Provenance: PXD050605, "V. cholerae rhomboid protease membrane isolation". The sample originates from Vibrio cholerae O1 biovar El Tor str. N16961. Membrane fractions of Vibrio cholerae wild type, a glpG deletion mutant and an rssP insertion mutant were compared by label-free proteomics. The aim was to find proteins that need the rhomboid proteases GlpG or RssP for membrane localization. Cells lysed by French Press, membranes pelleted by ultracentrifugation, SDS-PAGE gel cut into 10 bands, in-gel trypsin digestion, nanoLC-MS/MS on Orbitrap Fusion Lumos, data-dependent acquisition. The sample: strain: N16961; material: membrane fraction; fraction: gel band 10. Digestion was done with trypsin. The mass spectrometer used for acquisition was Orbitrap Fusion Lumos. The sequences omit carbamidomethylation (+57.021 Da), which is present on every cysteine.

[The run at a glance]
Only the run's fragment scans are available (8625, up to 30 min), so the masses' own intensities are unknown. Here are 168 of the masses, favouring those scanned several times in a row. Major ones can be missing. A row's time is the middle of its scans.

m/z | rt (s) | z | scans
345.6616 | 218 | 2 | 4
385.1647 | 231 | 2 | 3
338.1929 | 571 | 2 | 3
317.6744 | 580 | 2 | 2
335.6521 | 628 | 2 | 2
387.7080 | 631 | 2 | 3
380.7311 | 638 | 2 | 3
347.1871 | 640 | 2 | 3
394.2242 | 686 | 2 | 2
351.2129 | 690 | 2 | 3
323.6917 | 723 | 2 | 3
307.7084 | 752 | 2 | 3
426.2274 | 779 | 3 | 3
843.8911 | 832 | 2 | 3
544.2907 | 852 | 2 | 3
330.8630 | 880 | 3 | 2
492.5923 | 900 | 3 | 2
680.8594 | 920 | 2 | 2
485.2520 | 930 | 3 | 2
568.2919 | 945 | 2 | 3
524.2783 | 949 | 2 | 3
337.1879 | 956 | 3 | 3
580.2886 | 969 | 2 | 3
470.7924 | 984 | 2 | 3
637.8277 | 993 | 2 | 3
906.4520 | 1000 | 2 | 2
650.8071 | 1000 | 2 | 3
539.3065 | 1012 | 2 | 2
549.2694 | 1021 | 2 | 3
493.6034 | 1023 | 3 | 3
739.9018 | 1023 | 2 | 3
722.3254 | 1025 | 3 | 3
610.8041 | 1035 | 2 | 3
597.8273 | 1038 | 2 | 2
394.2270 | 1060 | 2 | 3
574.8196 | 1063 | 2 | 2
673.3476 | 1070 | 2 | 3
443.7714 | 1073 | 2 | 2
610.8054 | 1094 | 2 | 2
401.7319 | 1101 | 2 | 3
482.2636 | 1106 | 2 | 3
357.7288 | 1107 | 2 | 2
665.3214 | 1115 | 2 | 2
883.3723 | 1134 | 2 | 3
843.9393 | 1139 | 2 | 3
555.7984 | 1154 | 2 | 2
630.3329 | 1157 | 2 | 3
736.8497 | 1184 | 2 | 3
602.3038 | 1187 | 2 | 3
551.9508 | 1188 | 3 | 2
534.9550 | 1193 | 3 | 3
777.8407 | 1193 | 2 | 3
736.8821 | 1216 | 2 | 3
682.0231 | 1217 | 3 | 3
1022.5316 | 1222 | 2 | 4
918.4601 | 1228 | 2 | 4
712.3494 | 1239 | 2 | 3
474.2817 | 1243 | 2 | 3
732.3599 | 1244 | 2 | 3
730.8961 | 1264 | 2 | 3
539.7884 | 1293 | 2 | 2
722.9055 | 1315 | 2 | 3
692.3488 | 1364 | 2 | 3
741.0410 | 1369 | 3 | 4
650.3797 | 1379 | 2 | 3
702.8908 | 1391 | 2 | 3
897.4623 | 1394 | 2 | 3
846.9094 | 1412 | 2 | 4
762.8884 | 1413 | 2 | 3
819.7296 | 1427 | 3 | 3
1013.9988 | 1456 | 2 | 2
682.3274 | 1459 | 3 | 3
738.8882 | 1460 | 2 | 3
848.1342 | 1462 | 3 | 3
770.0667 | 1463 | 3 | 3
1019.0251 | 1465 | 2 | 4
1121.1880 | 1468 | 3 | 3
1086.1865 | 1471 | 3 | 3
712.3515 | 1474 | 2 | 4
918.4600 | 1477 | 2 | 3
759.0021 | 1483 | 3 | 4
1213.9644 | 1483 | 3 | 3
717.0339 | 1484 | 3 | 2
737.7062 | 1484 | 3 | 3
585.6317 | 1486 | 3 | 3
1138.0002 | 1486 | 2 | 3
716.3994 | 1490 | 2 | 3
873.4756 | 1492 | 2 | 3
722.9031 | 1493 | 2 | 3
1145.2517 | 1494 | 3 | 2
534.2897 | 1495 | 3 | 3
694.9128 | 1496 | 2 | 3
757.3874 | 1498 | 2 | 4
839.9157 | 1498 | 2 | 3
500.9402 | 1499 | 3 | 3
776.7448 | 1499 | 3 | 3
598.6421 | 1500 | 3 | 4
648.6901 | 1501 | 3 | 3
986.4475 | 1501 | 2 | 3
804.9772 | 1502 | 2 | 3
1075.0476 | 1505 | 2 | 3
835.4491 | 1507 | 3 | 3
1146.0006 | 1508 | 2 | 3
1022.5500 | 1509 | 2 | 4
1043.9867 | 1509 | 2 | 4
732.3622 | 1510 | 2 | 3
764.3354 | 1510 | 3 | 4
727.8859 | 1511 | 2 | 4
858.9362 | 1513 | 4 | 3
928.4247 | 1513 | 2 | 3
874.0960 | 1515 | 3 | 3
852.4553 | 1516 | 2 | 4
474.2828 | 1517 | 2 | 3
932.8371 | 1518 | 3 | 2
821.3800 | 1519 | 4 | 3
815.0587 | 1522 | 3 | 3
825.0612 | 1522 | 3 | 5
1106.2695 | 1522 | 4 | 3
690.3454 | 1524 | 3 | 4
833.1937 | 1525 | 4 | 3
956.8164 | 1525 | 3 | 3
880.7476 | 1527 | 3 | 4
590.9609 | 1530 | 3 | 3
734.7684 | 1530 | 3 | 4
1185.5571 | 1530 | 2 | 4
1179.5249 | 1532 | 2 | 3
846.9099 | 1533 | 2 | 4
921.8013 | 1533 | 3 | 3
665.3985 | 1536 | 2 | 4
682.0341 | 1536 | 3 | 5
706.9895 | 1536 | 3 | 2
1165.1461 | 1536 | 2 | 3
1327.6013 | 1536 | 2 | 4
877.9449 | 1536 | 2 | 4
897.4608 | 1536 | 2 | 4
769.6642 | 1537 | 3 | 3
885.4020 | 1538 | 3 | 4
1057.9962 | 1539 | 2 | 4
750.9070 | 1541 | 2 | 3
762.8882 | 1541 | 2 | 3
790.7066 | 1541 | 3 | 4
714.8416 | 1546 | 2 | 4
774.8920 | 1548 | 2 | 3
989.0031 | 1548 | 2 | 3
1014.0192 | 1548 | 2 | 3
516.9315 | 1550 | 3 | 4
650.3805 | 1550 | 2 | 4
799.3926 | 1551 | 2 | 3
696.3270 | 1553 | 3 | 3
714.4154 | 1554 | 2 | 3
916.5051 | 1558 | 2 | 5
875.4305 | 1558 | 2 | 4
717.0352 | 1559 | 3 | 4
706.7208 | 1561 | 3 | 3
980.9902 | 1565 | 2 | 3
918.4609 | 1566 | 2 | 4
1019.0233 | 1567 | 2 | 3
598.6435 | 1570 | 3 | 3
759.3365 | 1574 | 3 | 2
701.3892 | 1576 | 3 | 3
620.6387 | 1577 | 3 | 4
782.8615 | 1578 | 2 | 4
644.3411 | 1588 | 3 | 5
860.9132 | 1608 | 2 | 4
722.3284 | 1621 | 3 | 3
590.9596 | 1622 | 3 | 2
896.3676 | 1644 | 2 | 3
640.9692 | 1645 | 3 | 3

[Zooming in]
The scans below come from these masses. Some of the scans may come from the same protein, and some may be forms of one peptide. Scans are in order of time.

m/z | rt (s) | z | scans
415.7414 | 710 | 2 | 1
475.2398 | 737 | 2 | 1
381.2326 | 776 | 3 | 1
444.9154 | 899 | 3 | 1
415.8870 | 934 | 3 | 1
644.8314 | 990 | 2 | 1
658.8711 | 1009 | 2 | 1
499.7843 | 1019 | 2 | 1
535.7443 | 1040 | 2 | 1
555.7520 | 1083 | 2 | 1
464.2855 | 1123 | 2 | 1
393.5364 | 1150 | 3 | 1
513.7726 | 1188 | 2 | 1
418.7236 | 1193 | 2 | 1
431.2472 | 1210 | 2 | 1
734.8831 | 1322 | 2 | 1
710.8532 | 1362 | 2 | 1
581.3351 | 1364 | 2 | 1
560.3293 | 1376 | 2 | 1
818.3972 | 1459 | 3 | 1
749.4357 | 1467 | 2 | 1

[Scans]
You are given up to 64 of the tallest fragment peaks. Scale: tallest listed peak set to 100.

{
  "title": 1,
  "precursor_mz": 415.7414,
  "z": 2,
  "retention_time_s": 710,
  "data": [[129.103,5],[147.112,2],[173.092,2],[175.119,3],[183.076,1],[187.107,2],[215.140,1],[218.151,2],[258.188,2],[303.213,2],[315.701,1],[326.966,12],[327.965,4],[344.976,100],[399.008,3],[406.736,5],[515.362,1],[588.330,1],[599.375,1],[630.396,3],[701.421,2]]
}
Top hit: EADVLKR (highly likely)
Fragment assignments: {"a_2": 173.092, "y_1": 175.119, "b_2-H2O": 183.076, "y_4²⁺": 258.188, "y_2": 303.213, "y_5²⁺": 315.701, "p-H2O²⁺": 406.736, "y_4": 515.362, "y_5": 630.396, "y_6": 701.421}

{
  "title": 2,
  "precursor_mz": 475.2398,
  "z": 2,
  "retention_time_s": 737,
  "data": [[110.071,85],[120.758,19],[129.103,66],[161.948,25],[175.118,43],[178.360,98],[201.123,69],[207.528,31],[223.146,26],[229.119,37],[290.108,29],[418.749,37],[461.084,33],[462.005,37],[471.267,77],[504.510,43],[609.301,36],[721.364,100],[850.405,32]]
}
Top hit: VESYPQAR (almost certain)
Fragment assignments: {"y_1": 175.118, "a_2": 201.123, "b_2": 229.119, "y_4": 471.267, "y_6": 721.364, "y_7": 850.405}

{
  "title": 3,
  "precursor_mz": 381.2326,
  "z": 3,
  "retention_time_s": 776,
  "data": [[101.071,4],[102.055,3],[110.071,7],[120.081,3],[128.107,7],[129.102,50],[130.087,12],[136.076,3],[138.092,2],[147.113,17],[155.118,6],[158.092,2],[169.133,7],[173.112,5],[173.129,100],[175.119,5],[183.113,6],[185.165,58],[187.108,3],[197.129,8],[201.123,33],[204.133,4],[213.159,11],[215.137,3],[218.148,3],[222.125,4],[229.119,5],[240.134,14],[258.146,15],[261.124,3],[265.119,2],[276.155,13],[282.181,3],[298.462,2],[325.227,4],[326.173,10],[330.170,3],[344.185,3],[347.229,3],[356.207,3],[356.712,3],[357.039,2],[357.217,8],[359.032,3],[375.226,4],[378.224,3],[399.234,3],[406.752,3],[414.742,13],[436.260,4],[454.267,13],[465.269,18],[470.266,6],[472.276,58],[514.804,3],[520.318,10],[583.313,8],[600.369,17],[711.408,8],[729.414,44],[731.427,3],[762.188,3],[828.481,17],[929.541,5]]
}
Top hit: IVTVEKPVEK (almost certain)
Fragment assignments: {"Imm-E": 102.055, "y_1-H2O": 129.102, "y_1-NH3": 130.087, "y_1": 147.113, "PV-CO internal": 169.133, "VT-CO internal": 173.129, "VT-H2O internal": 183.113, "a_2": 185.165, "PV internal": 197.129, "VT internal": 201.123, "b_2": 213.159, "VE internal": 229.119, "y_2-H2O": 258.146, "y_2": 276.155, "PVE internal": 326.173, "y_6-H2O²⁺": 356.207, "y_3-H2O": 357.217, "y_3": 375.226, "y_7²⁺": 414.742, "y_4-H2O": 454.267, "y_8²⁺": 465.269, "y_4": 472.276, "y_9²⁺": 514.804, "y_5": 600.369, "y_6-H2O": 711.408, "y_6": 729.414, "y_7": 828.481, "y_8": 929.541}

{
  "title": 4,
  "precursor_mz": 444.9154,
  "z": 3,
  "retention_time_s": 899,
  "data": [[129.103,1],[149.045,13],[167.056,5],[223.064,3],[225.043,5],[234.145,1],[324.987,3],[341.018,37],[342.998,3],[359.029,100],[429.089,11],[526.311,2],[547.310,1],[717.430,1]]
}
Top hit: LRQQLM[+15.9949]AIESK (highly likely)
Fragment assignments: {"y_1-H2O": 129.103, "y_2": 234.145, "b_4": 526.311, "y_5": 547.310}

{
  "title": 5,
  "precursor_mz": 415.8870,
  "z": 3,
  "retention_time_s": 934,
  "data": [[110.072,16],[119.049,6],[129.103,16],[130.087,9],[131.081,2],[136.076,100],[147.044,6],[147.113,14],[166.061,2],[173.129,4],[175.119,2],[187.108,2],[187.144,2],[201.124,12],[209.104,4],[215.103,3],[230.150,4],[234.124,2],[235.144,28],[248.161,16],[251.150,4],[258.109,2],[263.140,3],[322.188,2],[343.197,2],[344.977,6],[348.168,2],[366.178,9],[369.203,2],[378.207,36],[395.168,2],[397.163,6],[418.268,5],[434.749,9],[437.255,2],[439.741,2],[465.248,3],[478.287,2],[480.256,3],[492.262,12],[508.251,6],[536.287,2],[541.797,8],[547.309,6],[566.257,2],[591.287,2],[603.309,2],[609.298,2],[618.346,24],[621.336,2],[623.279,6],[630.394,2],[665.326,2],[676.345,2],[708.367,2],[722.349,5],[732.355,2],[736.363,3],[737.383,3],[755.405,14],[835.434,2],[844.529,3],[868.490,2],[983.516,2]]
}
Top hit: YVDIHAEGITK (almost certain)
Fragment assignments: {"Imm-H": 110.072, "y_1-H2O": 129.103, "y_1-NH3": 130.087, "Imm-Y": 136.076, "y_1": 147.113, "VD-CO internal": 187.108, "y_4-NH3²⁺": 201.124, "HA internal": 209.104, "VD internal": 215.103, "y_2-H2O": 230.150, "a_2": 235.144, "y_2": 248.161, "IH internal": 251.150, "AEG internal": 258.109, "b_2": 263.140, "IHA internal": 322.188, "DIH internal": 366.178, "y_7-H2O²⁺": 369.203, "y_7²⁺": 378.207, "HAEG internal": 395.168, "y_4": 418.268, "y_8²⁺": 434.749, "VDIH internal": 465.248, "y_9²⁺": 492.262, "y_10²⁺": 541.797, "y_5": 547.309, "y_6": 618.346, "y_7": 755.405, "y_8": 868.490, "y_9": 983.516}

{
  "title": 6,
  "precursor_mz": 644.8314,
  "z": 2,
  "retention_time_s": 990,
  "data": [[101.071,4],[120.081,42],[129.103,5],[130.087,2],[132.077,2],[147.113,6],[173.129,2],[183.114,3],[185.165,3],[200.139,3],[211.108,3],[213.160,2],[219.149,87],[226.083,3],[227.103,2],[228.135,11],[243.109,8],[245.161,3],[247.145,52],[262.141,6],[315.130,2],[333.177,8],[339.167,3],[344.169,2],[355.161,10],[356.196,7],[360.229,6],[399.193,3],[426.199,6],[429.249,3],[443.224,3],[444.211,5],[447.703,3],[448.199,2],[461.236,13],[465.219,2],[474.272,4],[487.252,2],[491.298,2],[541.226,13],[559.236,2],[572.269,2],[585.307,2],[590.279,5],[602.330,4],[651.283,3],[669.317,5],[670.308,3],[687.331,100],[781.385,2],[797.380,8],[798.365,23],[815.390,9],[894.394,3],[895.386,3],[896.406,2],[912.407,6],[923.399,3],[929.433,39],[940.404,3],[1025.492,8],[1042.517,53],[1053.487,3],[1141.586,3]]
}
Top hit: FVLNQPEQADK (almost certain)
Fragment assignments: {"Imm-Q": 101.071, "Imm-F": 120.081, "y_1-H2O": 129.103, "y_1-NH3": 130.087, "y_1": 147.113, "VL-CO internal": 185.165, "LN-CO internal": 200.139, "VL internal": 213.160, "a_2": 219.149, "PE internal": 227.103, "LN internal": 228.135, "NQ internal": 243.109, "b_2": 247.145, "y_2": 262.141, "QAD internal": 315.130, "y_3": 333.177, "y_6²⁺": 344.169, "QPE internal": 355.161, "LNQ internal": 356.196, "b_3": 360.229, "y_7-H2O²⁺": 399.193, "PEQA internal": 426.199, "y_4-H2O": 443.224, "y_4-NH3": 444.211, "y_4": 461.236, "y_8²⁺": 465.219, "b_4": 474.272, "PEQAD internal": 541.226, "y_5-H2O": 572.269, "b_5-NH3": 585.307, "y_5": 590.279, "b_5": 602.330, "y_6-H2O": 669.317, "y_6-NH3": 670.308, "y_6": 687.331, "y_7-H2O": 797.380, "y_7-NH3": 798.365, "y_7": 815.390, "y_8-NH3": 912.407, "y_8": 929.433, "y_9-NH3": 1025.492, "y_9": 1042.517, "y_10": 1141.586}

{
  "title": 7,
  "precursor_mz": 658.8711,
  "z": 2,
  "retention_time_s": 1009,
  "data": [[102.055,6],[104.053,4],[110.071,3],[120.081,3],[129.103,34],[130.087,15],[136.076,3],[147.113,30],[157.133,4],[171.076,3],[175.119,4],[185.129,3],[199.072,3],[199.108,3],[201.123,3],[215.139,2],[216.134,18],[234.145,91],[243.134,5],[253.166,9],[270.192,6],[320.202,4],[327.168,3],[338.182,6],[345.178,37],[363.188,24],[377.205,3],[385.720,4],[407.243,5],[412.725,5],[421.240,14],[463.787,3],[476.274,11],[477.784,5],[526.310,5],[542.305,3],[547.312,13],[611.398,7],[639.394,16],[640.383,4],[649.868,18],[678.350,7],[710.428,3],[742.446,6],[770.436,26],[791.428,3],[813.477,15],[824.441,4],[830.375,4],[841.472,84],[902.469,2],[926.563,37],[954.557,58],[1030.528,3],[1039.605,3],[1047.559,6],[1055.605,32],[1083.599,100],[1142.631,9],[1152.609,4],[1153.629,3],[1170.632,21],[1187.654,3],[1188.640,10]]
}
Compared with scan 4, this peptide measures about 16.00 Da lighter. Recurring here: scan 4's b_4, y_2 and y_5.
Top hit: LRQQLMAIESK (almost certain)
Fragment assignments: {"Imm-E": 102.055, "Imm-M": 104.053, "y_1-H2O": 129.103, "y_1-NH3": 130.087, "y_1": 147.113, "AI-CO internal": 157.133, "AI internal": 185.129, "IE-CO internal": 215.139, "y_2-H2O": 216.134, "y_2": 234.145, "IE internal": 243.134, "b_2-NH3": 253.166, "b_2": 270.192, "b_5²⁺": 320.202, "y_3-H2O": 345.178, "y_3": 363.188, "b_6-NH3²⁺": 377.205, "b_6²⁺": 385.720, "b_7-NH3²⁺": 412.725, "b_7²⁺": 421.240, "y_4": 476.274, "b_8²⁺": 477.784, "b_4": 526.310, "b_9²⁺": 542.305, "y_5": 547.312, "a_5": 611.398, "b_5": 639.394, "p-H2O²⁺": 649.868, "y_6": 678.350, "b_6": 770.436, "y_7": 791.428, "a_7": 813.477, "b_7-NH3": 824.441, "b_7": 841.472, "y_8-NH3": 902.469, "a_8": 926.563, "b_8": 954.557, "y_9-NH3": 1030.528, "y_9": 1047.559, "a_9": 1055.605, "b_9": 1083.599, "a_10": 1142.631, "b_10-H2O": 1152.609, "b_10": 1170.632}

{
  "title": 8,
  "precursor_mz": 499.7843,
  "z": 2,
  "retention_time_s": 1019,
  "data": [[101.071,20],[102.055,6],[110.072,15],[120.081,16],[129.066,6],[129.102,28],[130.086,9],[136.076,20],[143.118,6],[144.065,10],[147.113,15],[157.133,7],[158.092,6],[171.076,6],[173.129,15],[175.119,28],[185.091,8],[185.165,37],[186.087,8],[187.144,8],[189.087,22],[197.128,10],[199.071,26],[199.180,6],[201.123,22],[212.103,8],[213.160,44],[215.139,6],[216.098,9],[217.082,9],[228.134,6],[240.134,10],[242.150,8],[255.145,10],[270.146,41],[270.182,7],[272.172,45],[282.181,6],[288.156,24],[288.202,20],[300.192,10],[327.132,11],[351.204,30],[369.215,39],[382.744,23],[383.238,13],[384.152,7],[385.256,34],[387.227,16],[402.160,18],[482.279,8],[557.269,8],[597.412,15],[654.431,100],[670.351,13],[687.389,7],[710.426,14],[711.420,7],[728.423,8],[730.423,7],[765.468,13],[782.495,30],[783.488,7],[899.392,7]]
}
Top hit: DTQGVIIPR (almost certain)
Fragment assignments: {"Imm-Q": 101.071, "y_1-NH3": 158.092, "y_1": 175.119, "a_2": 189.087, "b_2-H2O": 199.071, "b_2": 217.082, "y_2-NH3": 255.145, "GVI internal": 270.182, "y_2": 272.172, "b_3-H2O": 327.132, "y_7-NH3²⁺": 383.238, "b_4-H2O": 384.152, "y_3": 385.256, "b_4": 402.160, "y_5": 597.412, "y_6": 654.431, "y_7-NH3": 765.468, "y_7": 782.495}

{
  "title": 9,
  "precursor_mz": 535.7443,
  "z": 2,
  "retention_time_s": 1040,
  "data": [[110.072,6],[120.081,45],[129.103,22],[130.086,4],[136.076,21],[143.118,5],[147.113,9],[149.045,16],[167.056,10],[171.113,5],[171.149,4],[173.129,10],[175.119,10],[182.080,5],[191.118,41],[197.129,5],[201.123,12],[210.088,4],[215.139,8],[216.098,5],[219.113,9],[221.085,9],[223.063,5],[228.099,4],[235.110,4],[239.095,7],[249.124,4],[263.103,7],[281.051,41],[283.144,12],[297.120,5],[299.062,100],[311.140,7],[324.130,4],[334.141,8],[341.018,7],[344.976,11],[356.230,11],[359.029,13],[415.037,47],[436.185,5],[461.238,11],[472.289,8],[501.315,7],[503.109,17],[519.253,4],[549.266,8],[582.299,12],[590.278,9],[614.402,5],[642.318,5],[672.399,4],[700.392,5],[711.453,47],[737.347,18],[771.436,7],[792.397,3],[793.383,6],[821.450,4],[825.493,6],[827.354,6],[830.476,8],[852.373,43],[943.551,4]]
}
Top hit: AFDFEGQEK (almost certain)
Fragment assignments: {"Imm-F": 120.081, "y_1-H2O": 129.103, "y_1-NH3": 130.086, "y_1": 147.113, "a_2": 191.118, "b_2": 219.113, "b_3": 334.141, "y_4": 461.238, "y_5": 590.278, "y_6": 737.347, "y_7": 852.373}

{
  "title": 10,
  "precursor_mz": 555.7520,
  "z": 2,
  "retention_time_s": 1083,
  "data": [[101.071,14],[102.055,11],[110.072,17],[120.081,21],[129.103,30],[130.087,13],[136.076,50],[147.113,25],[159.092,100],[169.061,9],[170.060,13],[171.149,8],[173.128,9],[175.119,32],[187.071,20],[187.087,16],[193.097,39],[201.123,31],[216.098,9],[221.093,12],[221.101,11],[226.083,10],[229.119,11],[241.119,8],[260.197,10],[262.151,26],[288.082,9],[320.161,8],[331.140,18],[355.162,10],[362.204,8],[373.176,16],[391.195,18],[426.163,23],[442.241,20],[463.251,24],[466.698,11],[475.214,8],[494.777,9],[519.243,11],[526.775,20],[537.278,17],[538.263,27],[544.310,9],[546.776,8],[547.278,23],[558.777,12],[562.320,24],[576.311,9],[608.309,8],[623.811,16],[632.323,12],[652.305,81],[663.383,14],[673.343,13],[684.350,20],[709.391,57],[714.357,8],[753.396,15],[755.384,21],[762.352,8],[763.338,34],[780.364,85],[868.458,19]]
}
Top hit: SGWQNFESR (almost certain)
Fragment assignments: {"Imm-Q": 101.071, "Imm-E": 102.055, "Imm-F": 120.081, "Imm-W": 159.092, "y_1": 175.119, "y_2": 262.151, "b_3": 331.140, "y_3": 391.195, "y_7-NH3²⁺": 475.214, "y_4": 538.263, "y_5": 652.305, "y_6-H2O": 762.352, "y_6-NH3": 763.338, "y_6": 780.364}

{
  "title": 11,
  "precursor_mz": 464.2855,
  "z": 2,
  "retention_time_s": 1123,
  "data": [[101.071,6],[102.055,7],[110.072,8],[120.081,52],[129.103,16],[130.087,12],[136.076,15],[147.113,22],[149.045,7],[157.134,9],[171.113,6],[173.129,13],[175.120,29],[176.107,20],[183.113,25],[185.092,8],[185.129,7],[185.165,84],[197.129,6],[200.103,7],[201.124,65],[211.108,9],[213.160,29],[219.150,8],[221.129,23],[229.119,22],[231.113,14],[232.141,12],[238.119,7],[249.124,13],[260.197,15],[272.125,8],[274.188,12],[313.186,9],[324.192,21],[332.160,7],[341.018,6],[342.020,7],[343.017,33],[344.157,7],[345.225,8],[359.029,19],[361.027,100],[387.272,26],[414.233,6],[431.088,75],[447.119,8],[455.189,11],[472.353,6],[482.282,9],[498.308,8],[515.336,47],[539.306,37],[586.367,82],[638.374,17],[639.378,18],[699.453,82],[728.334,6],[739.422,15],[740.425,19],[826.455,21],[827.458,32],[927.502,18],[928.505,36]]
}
Top hit: EVLAQIVR (almost certain)
Fragment assignments: {"Imm-Q": 101.071, "a_1": 102.055, "y_1": 175.120, "a_2": 201.124, "b_2-H2O": 211.108, "b_2": 229.119, "y_2": 274.188, "LAQ internal": 313.186, "b_3-H2O": 324.192, "y_3": 387.272, "y_4-NH3": 498.308, "y_4": 515.336, "y_5": 586.367, "y_6": 699.453}
Probably co-isolated: IVFTTSTVGHIGR, 3+, precursor 463.26. Ions: b_2 213.160, y_2 232.141, y_3 345.225, y_4 482.282, y_5 539.306, y_6 638.374, y_7 739.422, y_8 826.455, y_9 927.502

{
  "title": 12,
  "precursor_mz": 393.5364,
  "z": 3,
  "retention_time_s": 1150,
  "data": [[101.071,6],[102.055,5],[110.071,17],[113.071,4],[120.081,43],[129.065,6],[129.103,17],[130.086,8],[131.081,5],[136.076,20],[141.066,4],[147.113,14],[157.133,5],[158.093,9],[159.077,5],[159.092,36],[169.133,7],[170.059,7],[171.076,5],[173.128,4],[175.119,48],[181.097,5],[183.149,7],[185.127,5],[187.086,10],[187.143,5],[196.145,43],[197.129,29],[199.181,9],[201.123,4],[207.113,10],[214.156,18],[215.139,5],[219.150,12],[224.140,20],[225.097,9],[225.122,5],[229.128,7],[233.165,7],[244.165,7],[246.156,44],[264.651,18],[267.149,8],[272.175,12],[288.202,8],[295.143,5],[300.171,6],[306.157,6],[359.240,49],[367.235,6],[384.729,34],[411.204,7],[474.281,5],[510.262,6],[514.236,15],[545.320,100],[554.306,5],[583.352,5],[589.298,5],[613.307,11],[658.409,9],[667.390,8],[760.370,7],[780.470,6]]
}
Top hit: GTLFFVSHDR (almost certain)
Fragment assignments: {"Imm-H": 110.071, "Imm-F": 120.081, "a_2": 131.081, "b_2-H2O": 141.066, "y_1-NH3": 158.093, "b_2": 159.077, "y_1": 175.119, "a_3": 244.165, "y_4": 514.236, "y_5": 613.307, "y_6": 760.370}

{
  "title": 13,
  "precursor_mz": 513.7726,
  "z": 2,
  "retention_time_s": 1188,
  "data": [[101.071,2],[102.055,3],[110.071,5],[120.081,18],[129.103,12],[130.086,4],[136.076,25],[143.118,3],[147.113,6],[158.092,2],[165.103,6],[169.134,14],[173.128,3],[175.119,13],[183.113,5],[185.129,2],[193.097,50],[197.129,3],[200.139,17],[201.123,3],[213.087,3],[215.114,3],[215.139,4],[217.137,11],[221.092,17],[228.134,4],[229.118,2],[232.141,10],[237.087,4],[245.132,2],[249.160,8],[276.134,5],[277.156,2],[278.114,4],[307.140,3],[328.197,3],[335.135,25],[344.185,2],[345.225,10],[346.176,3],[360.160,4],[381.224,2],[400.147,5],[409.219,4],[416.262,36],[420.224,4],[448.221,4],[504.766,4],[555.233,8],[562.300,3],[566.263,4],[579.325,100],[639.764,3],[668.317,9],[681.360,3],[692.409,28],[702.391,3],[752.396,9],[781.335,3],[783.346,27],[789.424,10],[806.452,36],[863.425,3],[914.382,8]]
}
Top hit: GYNIYAIGR (almost certain)
Fragment assignments: {"Imm-Y": 136.076, "y_1-NH3": 158.092, "y_1": 175.119, "AI internal": 185.129, "a_2": 193.097, "NI-CO internal": 200.139, "y_2-NH3": 215.114, "b_2": 221.092, "NI internal": 228.134, "y_2": 232.141, "IY-CO internal": 249.160, "IY internal": 277.156, "YN internal": 278.114, "a_3": 307.140, "y_3-NH3": 328.197, "b_3": 335.135, "y_3": 345.225, "y_4": 416.262, "a_4": 420.224, "b_4": 448.221, "p-H2O²⁺": 504.766, "y_5-NH3": 562.300, "y_5": 579.325, "y_6": 692.409, "y_7-NH3": 789.424, "y_7": 806.452}
Probably co-isolated: LMDLGCYR, 2+, precursor 514.24. Ions: b_2 245.132, b_3 360.160, y_4 555.233, y_5 668.317, y_6 783.346, y_7 914.382

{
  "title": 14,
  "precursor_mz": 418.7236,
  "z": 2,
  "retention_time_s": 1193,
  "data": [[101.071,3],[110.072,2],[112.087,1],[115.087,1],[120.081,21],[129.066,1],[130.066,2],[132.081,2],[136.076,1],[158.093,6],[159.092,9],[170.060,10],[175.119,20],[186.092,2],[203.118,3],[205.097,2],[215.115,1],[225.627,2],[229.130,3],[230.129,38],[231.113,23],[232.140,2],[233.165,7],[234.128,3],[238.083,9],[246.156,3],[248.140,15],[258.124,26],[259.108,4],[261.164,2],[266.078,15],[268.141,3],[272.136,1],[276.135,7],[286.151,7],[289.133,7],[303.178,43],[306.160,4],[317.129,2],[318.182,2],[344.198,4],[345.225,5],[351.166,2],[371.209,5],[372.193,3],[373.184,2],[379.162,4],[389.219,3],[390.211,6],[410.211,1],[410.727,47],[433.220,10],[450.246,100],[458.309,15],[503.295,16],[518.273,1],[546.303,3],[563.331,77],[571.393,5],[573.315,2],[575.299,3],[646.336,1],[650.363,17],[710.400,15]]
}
Top hit: AWIFGSR (more likely than not)
Fragment assignments: {"Imm-R-NH3": 112.087, "Imm-F": 120.081, "y_1-NH3": 158.093, "Imm-W": 159.092, "y_1": 175.119, "a_2": 230.129, "b_2": 258.124, "b_3": 371.209, "p-NH3²⁺": 410.211, "b_4": 518.273, "b_5": 575.299}

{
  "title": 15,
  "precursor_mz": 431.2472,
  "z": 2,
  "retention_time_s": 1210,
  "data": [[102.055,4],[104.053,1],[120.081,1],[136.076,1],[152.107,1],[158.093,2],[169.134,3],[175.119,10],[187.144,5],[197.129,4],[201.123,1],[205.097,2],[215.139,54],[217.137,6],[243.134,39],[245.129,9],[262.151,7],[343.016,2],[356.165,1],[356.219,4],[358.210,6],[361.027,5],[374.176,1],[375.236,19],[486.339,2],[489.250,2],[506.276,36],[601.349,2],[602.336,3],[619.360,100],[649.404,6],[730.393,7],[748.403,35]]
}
Top hit: LELMLSR (almost certain)
Fragment assignments: {"Imm-E": 102.055, "Imm-M": 104.053, "y_1-NH3": 158.093, "y_1": 175.119, "LS internal": 201.123, "a_2": 215.139, "b_2": 243.134, "y_2": 262.151, "ELM-H2O internal": 356.165, "b_3": 356.219, "y_3-NH3": 358.210, "ELM internal": 374.176, "y_3": 375.236, "y_4-NH3": 489.250, "y_4": 506.276, "y_5-H2O": 601.349, "y_5-NH3": 602.336, "y_5": 619.360, "y_6-H2O": 730.393, "y_6": 748.403}

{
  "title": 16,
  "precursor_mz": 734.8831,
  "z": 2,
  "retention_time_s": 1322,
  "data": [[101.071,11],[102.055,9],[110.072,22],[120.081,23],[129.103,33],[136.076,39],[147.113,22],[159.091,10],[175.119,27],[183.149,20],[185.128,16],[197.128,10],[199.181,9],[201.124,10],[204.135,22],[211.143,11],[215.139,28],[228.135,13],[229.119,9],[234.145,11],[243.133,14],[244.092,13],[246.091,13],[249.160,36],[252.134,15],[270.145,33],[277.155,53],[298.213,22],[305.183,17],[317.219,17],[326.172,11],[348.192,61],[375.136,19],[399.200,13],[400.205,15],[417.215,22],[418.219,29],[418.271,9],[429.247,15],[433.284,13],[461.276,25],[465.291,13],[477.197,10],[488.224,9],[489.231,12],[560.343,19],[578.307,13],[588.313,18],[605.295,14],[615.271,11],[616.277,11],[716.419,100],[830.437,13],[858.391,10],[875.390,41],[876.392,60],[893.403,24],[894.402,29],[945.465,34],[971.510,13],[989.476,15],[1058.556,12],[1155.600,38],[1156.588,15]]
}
Top hit: ELAPIDEIVGQER (almost certain)
Fragment assignments: {"Imm-Q": 101.071, "a_1": 102.055, "y_1": 175.119, "a_2": 215.139, "b_2": 243.133, "y_10²⁺": 578.307, "y_5": 588.313, "y_7": 830.437, "y_8": 945.465, "y_9": 1058.556, "y_10": 1155.600}

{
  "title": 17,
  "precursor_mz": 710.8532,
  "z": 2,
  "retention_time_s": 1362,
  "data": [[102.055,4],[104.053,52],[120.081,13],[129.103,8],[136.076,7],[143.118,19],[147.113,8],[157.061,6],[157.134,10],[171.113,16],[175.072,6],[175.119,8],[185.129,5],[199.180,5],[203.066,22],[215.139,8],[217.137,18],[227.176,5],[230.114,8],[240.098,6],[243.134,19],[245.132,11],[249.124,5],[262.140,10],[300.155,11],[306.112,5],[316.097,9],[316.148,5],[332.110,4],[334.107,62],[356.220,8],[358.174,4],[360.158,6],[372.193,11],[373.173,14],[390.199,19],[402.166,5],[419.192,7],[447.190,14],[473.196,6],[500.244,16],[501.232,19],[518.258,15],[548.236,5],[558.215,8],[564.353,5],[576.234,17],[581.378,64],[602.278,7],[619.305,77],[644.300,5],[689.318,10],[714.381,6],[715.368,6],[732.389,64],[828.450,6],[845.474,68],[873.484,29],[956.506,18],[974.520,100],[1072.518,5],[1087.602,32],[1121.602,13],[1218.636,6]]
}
Top hit: SDMLELLTQQDK (almost certain)
Fragment assignments: {"Imm-E": 102.055, "Imm-M": 104.053, "y_1-H2O": 129.103, "y_1": 147.113, "a_2": 175.072, "LL-CO internal": 199.180, "b_2": 203.066, "LT internal": 215.139, "ML-CO internal": 217.137, "LL internal": 227.176, "TQ internal": 230.114, "LE internal": 243.134, "ML internal": 245.132, "y_2": 262.140, "a_3": 306.112, "b_3-H2O": 316.097, "b_3": 334.107, "LEL internal": 356.220, "TQQ internal": 358.174, "DML internal": 360.158, "y_3-NH3": 373.173, "y_3": 390.199, "b_4": 447.190, "y_4-H2O": 500.244, "y_4-NH3": 501.232, "y_4": 518.258, "a_5": 548.236, "b_5": 576.234, "y_5-NH3": 602.278, "y_5": 619.305, "b_6": 689.318, "y_6-H2O": 714.381, "y_6-NH3": 715.368, "y_6": 732.389, "y_7-NH3": 828.450, "y_7": 845.474, "y_8-H2O": 956.506, "y_8": 974.520, "y_9": 1087.602, "y_10": 1218.636}
Probably co-isolated: GLEFTYEPPVLR, 2+, precursor 710.88. Ions: b_2 171.113, y_1 175.119, b_3 300.155, y_5 581.378, y_7 873.484, y_9 1121.602

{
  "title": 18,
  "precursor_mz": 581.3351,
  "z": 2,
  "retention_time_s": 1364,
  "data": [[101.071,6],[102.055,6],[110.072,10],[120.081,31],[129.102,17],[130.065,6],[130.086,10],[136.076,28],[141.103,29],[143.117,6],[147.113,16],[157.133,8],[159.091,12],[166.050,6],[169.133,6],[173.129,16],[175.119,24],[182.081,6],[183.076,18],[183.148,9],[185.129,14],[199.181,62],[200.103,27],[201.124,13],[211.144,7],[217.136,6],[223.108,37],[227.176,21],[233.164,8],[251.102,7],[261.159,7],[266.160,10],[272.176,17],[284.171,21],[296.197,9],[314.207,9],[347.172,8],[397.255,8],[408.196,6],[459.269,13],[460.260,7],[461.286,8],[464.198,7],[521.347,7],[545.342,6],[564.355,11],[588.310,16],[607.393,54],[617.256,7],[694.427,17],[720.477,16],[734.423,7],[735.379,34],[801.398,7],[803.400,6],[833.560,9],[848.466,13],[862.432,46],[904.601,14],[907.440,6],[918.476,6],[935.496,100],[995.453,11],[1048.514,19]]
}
Top hit: LISLFEGINR (almost certain)
Fragment assignments: {"Imm-E": 102.055, "Imm-F": 120.081, "y_1": 175.119, "a_2": 199.181, "b_2": 227.176, "b_3-H2O": 296.197, "b_3": 314.207, "y_4": 459.269, "y_5": 588.310, "y_6": 735.379, "y_7": 848.466, "y_8-NH3": 918.476, "y_8": 935.496}
Probably co-isolated: AQFLM[+15.9949]TQALLPLLHK, 3+, precursor 580.67. Ions: y_1 147.113, b_2 200.103, y_2 284.171, b_3 347.172, y_3 397.255, b_4 460.260, y_5 607.393, y_6 720.477, y_7 833.560, y_8 904.601, b_8 907.440

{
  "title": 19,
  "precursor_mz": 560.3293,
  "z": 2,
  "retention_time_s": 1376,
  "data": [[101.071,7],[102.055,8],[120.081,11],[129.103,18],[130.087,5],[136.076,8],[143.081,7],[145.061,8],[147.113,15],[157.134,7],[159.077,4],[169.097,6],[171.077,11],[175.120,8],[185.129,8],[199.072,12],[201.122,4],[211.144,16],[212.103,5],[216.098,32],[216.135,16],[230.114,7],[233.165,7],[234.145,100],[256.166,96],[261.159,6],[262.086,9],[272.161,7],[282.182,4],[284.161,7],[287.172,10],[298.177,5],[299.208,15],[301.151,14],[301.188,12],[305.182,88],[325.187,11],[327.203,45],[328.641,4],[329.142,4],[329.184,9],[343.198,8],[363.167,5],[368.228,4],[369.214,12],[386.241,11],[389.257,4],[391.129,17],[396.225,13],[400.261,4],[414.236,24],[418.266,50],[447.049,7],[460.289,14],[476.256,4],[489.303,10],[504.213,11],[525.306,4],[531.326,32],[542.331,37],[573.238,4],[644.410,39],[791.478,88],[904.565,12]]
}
Top hit: SGAIFLAALTR (almost certain)
Fragment assignments: {"Imm-F": 120.081, "b_2": 145.061, "y_1": 175.120, "b_3": 216.098, "LAA internal": 256.166, "a_4": 301.188, "b_4": 329.184, "y_4": 460.289, "b_5": 476.256, "y_5": 531.326, "y_6": 644.410, "y_7": 791.478, "y_8": 904.565}

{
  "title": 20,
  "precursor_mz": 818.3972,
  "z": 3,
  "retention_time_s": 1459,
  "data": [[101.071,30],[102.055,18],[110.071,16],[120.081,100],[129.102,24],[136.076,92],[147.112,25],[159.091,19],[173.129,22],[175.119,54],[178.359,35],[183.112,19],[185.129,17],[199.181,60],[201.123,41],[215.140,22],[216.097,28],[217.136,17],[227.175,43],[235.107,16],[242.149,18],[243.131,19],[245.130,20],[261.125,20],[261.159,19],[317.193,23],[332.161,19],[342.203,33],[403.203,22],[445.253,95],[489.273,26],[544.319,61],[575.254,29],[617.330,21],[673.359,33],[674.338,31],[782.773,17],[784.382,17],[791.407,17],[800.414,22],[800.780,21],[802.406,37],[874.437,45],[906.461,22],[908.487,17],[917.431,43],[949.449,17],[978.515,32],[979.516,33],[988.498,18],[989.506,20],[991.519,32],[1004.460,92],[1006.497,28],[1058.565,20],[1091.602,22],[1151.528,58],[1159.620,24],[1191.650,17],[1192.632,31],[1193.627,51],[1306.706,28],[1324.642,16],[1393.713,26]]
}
Top hit: LIDFLQEEVSQFSDEEVGAAAR (almost certain)
Fragment assignments: {"Imm-Q": 101.071, "Imm-E": 102.055, "Imm-F": 120.081, "y_1": 175.119, "a_2": 199.181, "b_2": 227.175, "y_3": 317.193, "b_3": 342.203, "y_5": 445.253, "b_4": 489.273, "y_6": 544.319, "y_7": 673.359, "y_8": 802.406, "y_9": 917.431, "b_8": 988.498, "b_8 isotope": 989.506, "y_10": 1004.460, "y_11": 1151.528}

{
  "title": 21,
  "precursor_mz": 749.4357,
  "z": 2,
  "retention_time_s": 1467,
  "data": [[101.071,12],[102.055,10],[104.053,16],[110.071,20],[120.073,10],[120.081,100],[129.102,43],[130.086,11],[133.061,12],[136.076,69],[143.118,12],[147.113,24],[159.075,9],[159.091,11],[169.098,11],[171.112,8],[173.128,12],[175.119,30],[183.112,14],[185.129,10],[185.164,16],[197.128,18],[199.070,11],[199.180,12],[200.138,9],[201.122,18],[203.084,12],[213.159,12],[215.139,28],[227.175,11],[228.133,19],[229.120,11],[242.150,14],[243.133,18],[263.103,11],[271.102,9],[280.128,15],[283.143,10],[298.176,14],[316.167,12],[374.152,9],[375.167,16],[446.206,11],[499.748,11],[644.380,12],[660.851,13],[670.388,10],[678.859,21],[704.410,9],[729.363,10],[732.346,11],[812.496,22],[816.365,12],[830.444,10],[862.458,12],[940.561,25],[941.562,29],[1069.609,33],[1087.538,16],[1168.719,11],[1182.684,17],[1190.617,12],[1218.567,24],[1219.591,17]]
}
Top hit: TTLLNTLAGVLEPR (more likely than not)
Fragment assignments: {"Imm-E": 102.055, "y_1": 175.119, "b_3-H2O": 298.176, "y_6": 670.388, "y_10": 1069.609, "y_11": 1182.684}

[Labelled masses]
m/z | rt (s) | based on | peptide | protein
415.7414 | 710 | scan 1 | EADVLKR | Phosphate transport regulator (Q9KPD1)
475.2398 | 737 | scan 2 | VESYPQAR | MSHA biogenesis protein MshJ (H9L4P3)
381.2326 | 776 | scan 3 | IVTVEKPVEK | DUF2760 domain-containing protein (Q9KS84)
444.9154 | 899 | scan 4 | LRQQLM[+15.9949]AIESK | Phosphate transport regulator (Q9KPD1)
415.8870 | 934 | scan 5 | YVDIHAEGITK | grx
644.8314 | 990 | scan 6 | FVLNQPEQADK | PTS system, trehalose-specific IIBC component (Q9KTJ2)
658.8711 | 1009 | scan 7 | LRQQLMAIESK | Phosphate transport regulator (Q9KPD1)
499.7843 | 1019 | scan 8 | DTQGVIIPR | endopeptidase La (Q9KKX5)
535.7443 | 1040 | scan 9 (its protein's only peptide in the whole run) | AFDFEGQEK | Molybdopterin-synthase adenylyltransferase (Q9KLX3) (rests on one peptide)
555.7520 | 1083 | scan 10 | SGWQNFESR | MSHA biogenesis protein MshJ (H9L4P3)
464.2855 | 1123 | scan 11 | EVLAQIVR | ClpB protein (Q9KN49)
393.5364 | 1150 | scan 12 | GTLFFVSHDR | Probable ATP-binding protein YbiT (Q9KRW4)
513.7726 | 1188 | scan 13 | GYNIYAIGR | endopeptidase La (Q9KKX5)
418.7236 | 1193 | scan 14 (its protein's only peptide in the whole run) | AWIFGSR (uncertain) | Nucleotidyltransferase domain (A0A655Z0L7), if the peptide is right (rests on one peptide)
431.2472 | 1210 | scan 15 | LELMLSR | Phosphate transport regulator (Q9KPD1)
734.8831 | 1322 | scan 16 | ELAPIDEIVGQER | endopeptidase La (Q9KKX5)
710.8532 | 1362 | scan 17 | SDMLELLTQQDK | Phosphate transport regulator (Q9KPD1)
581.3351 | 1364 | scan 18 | LISLFEGINR | ClpB protein (Q9KN49)
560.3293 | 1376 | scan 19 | SGAIFLAALTR | ClpB protein (Q9KN49)
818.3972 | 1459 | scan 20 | LIDFLQEEVSQFSDEEVGAAAR | DUF2760 domain-containing protein (Q9KS84)
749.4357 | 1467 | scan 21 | TTLLNTLAGVLEPR (uncertain) | Probable ATP-binding protein YbiT (Q9KRW4), if the peptide is right

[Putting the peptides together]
- Scans 1, 4, 7, 15 and 17: 4 peptides of Phosphate transport regulator (VC_2441, Q9KPD1). These scans cover residues 62-68, 85-96, 181-191 and 221-227 of its 228 residues.
- Scans 2 and 10: 2 peptides of MSHA biogenesis protein MshJ (VC_0400, H9L4P3). These scans cover residues 3-11 and 192-199 of its 216 residues.
- Scans 3 and 20: 2 peptides of DUF2760 domain-containing protein (VC_1375, Q9KS84). These scans cover residues 81-90 and 135-156 of its 242 residues.
- Scans 8, 13 and 16: 3 peptides of endopeptidase La (VC_A0975, Q9KKX5). These scans cover residues 27-39, 54-62 and 710-718 of its 786 residues.
- Scans 11, 18 and 19: 3 peptides of ClpB protein (VC_A0116, Q9KN49). These scans cover residues 113-123, 132-141 and 777-784 of its 869 residues.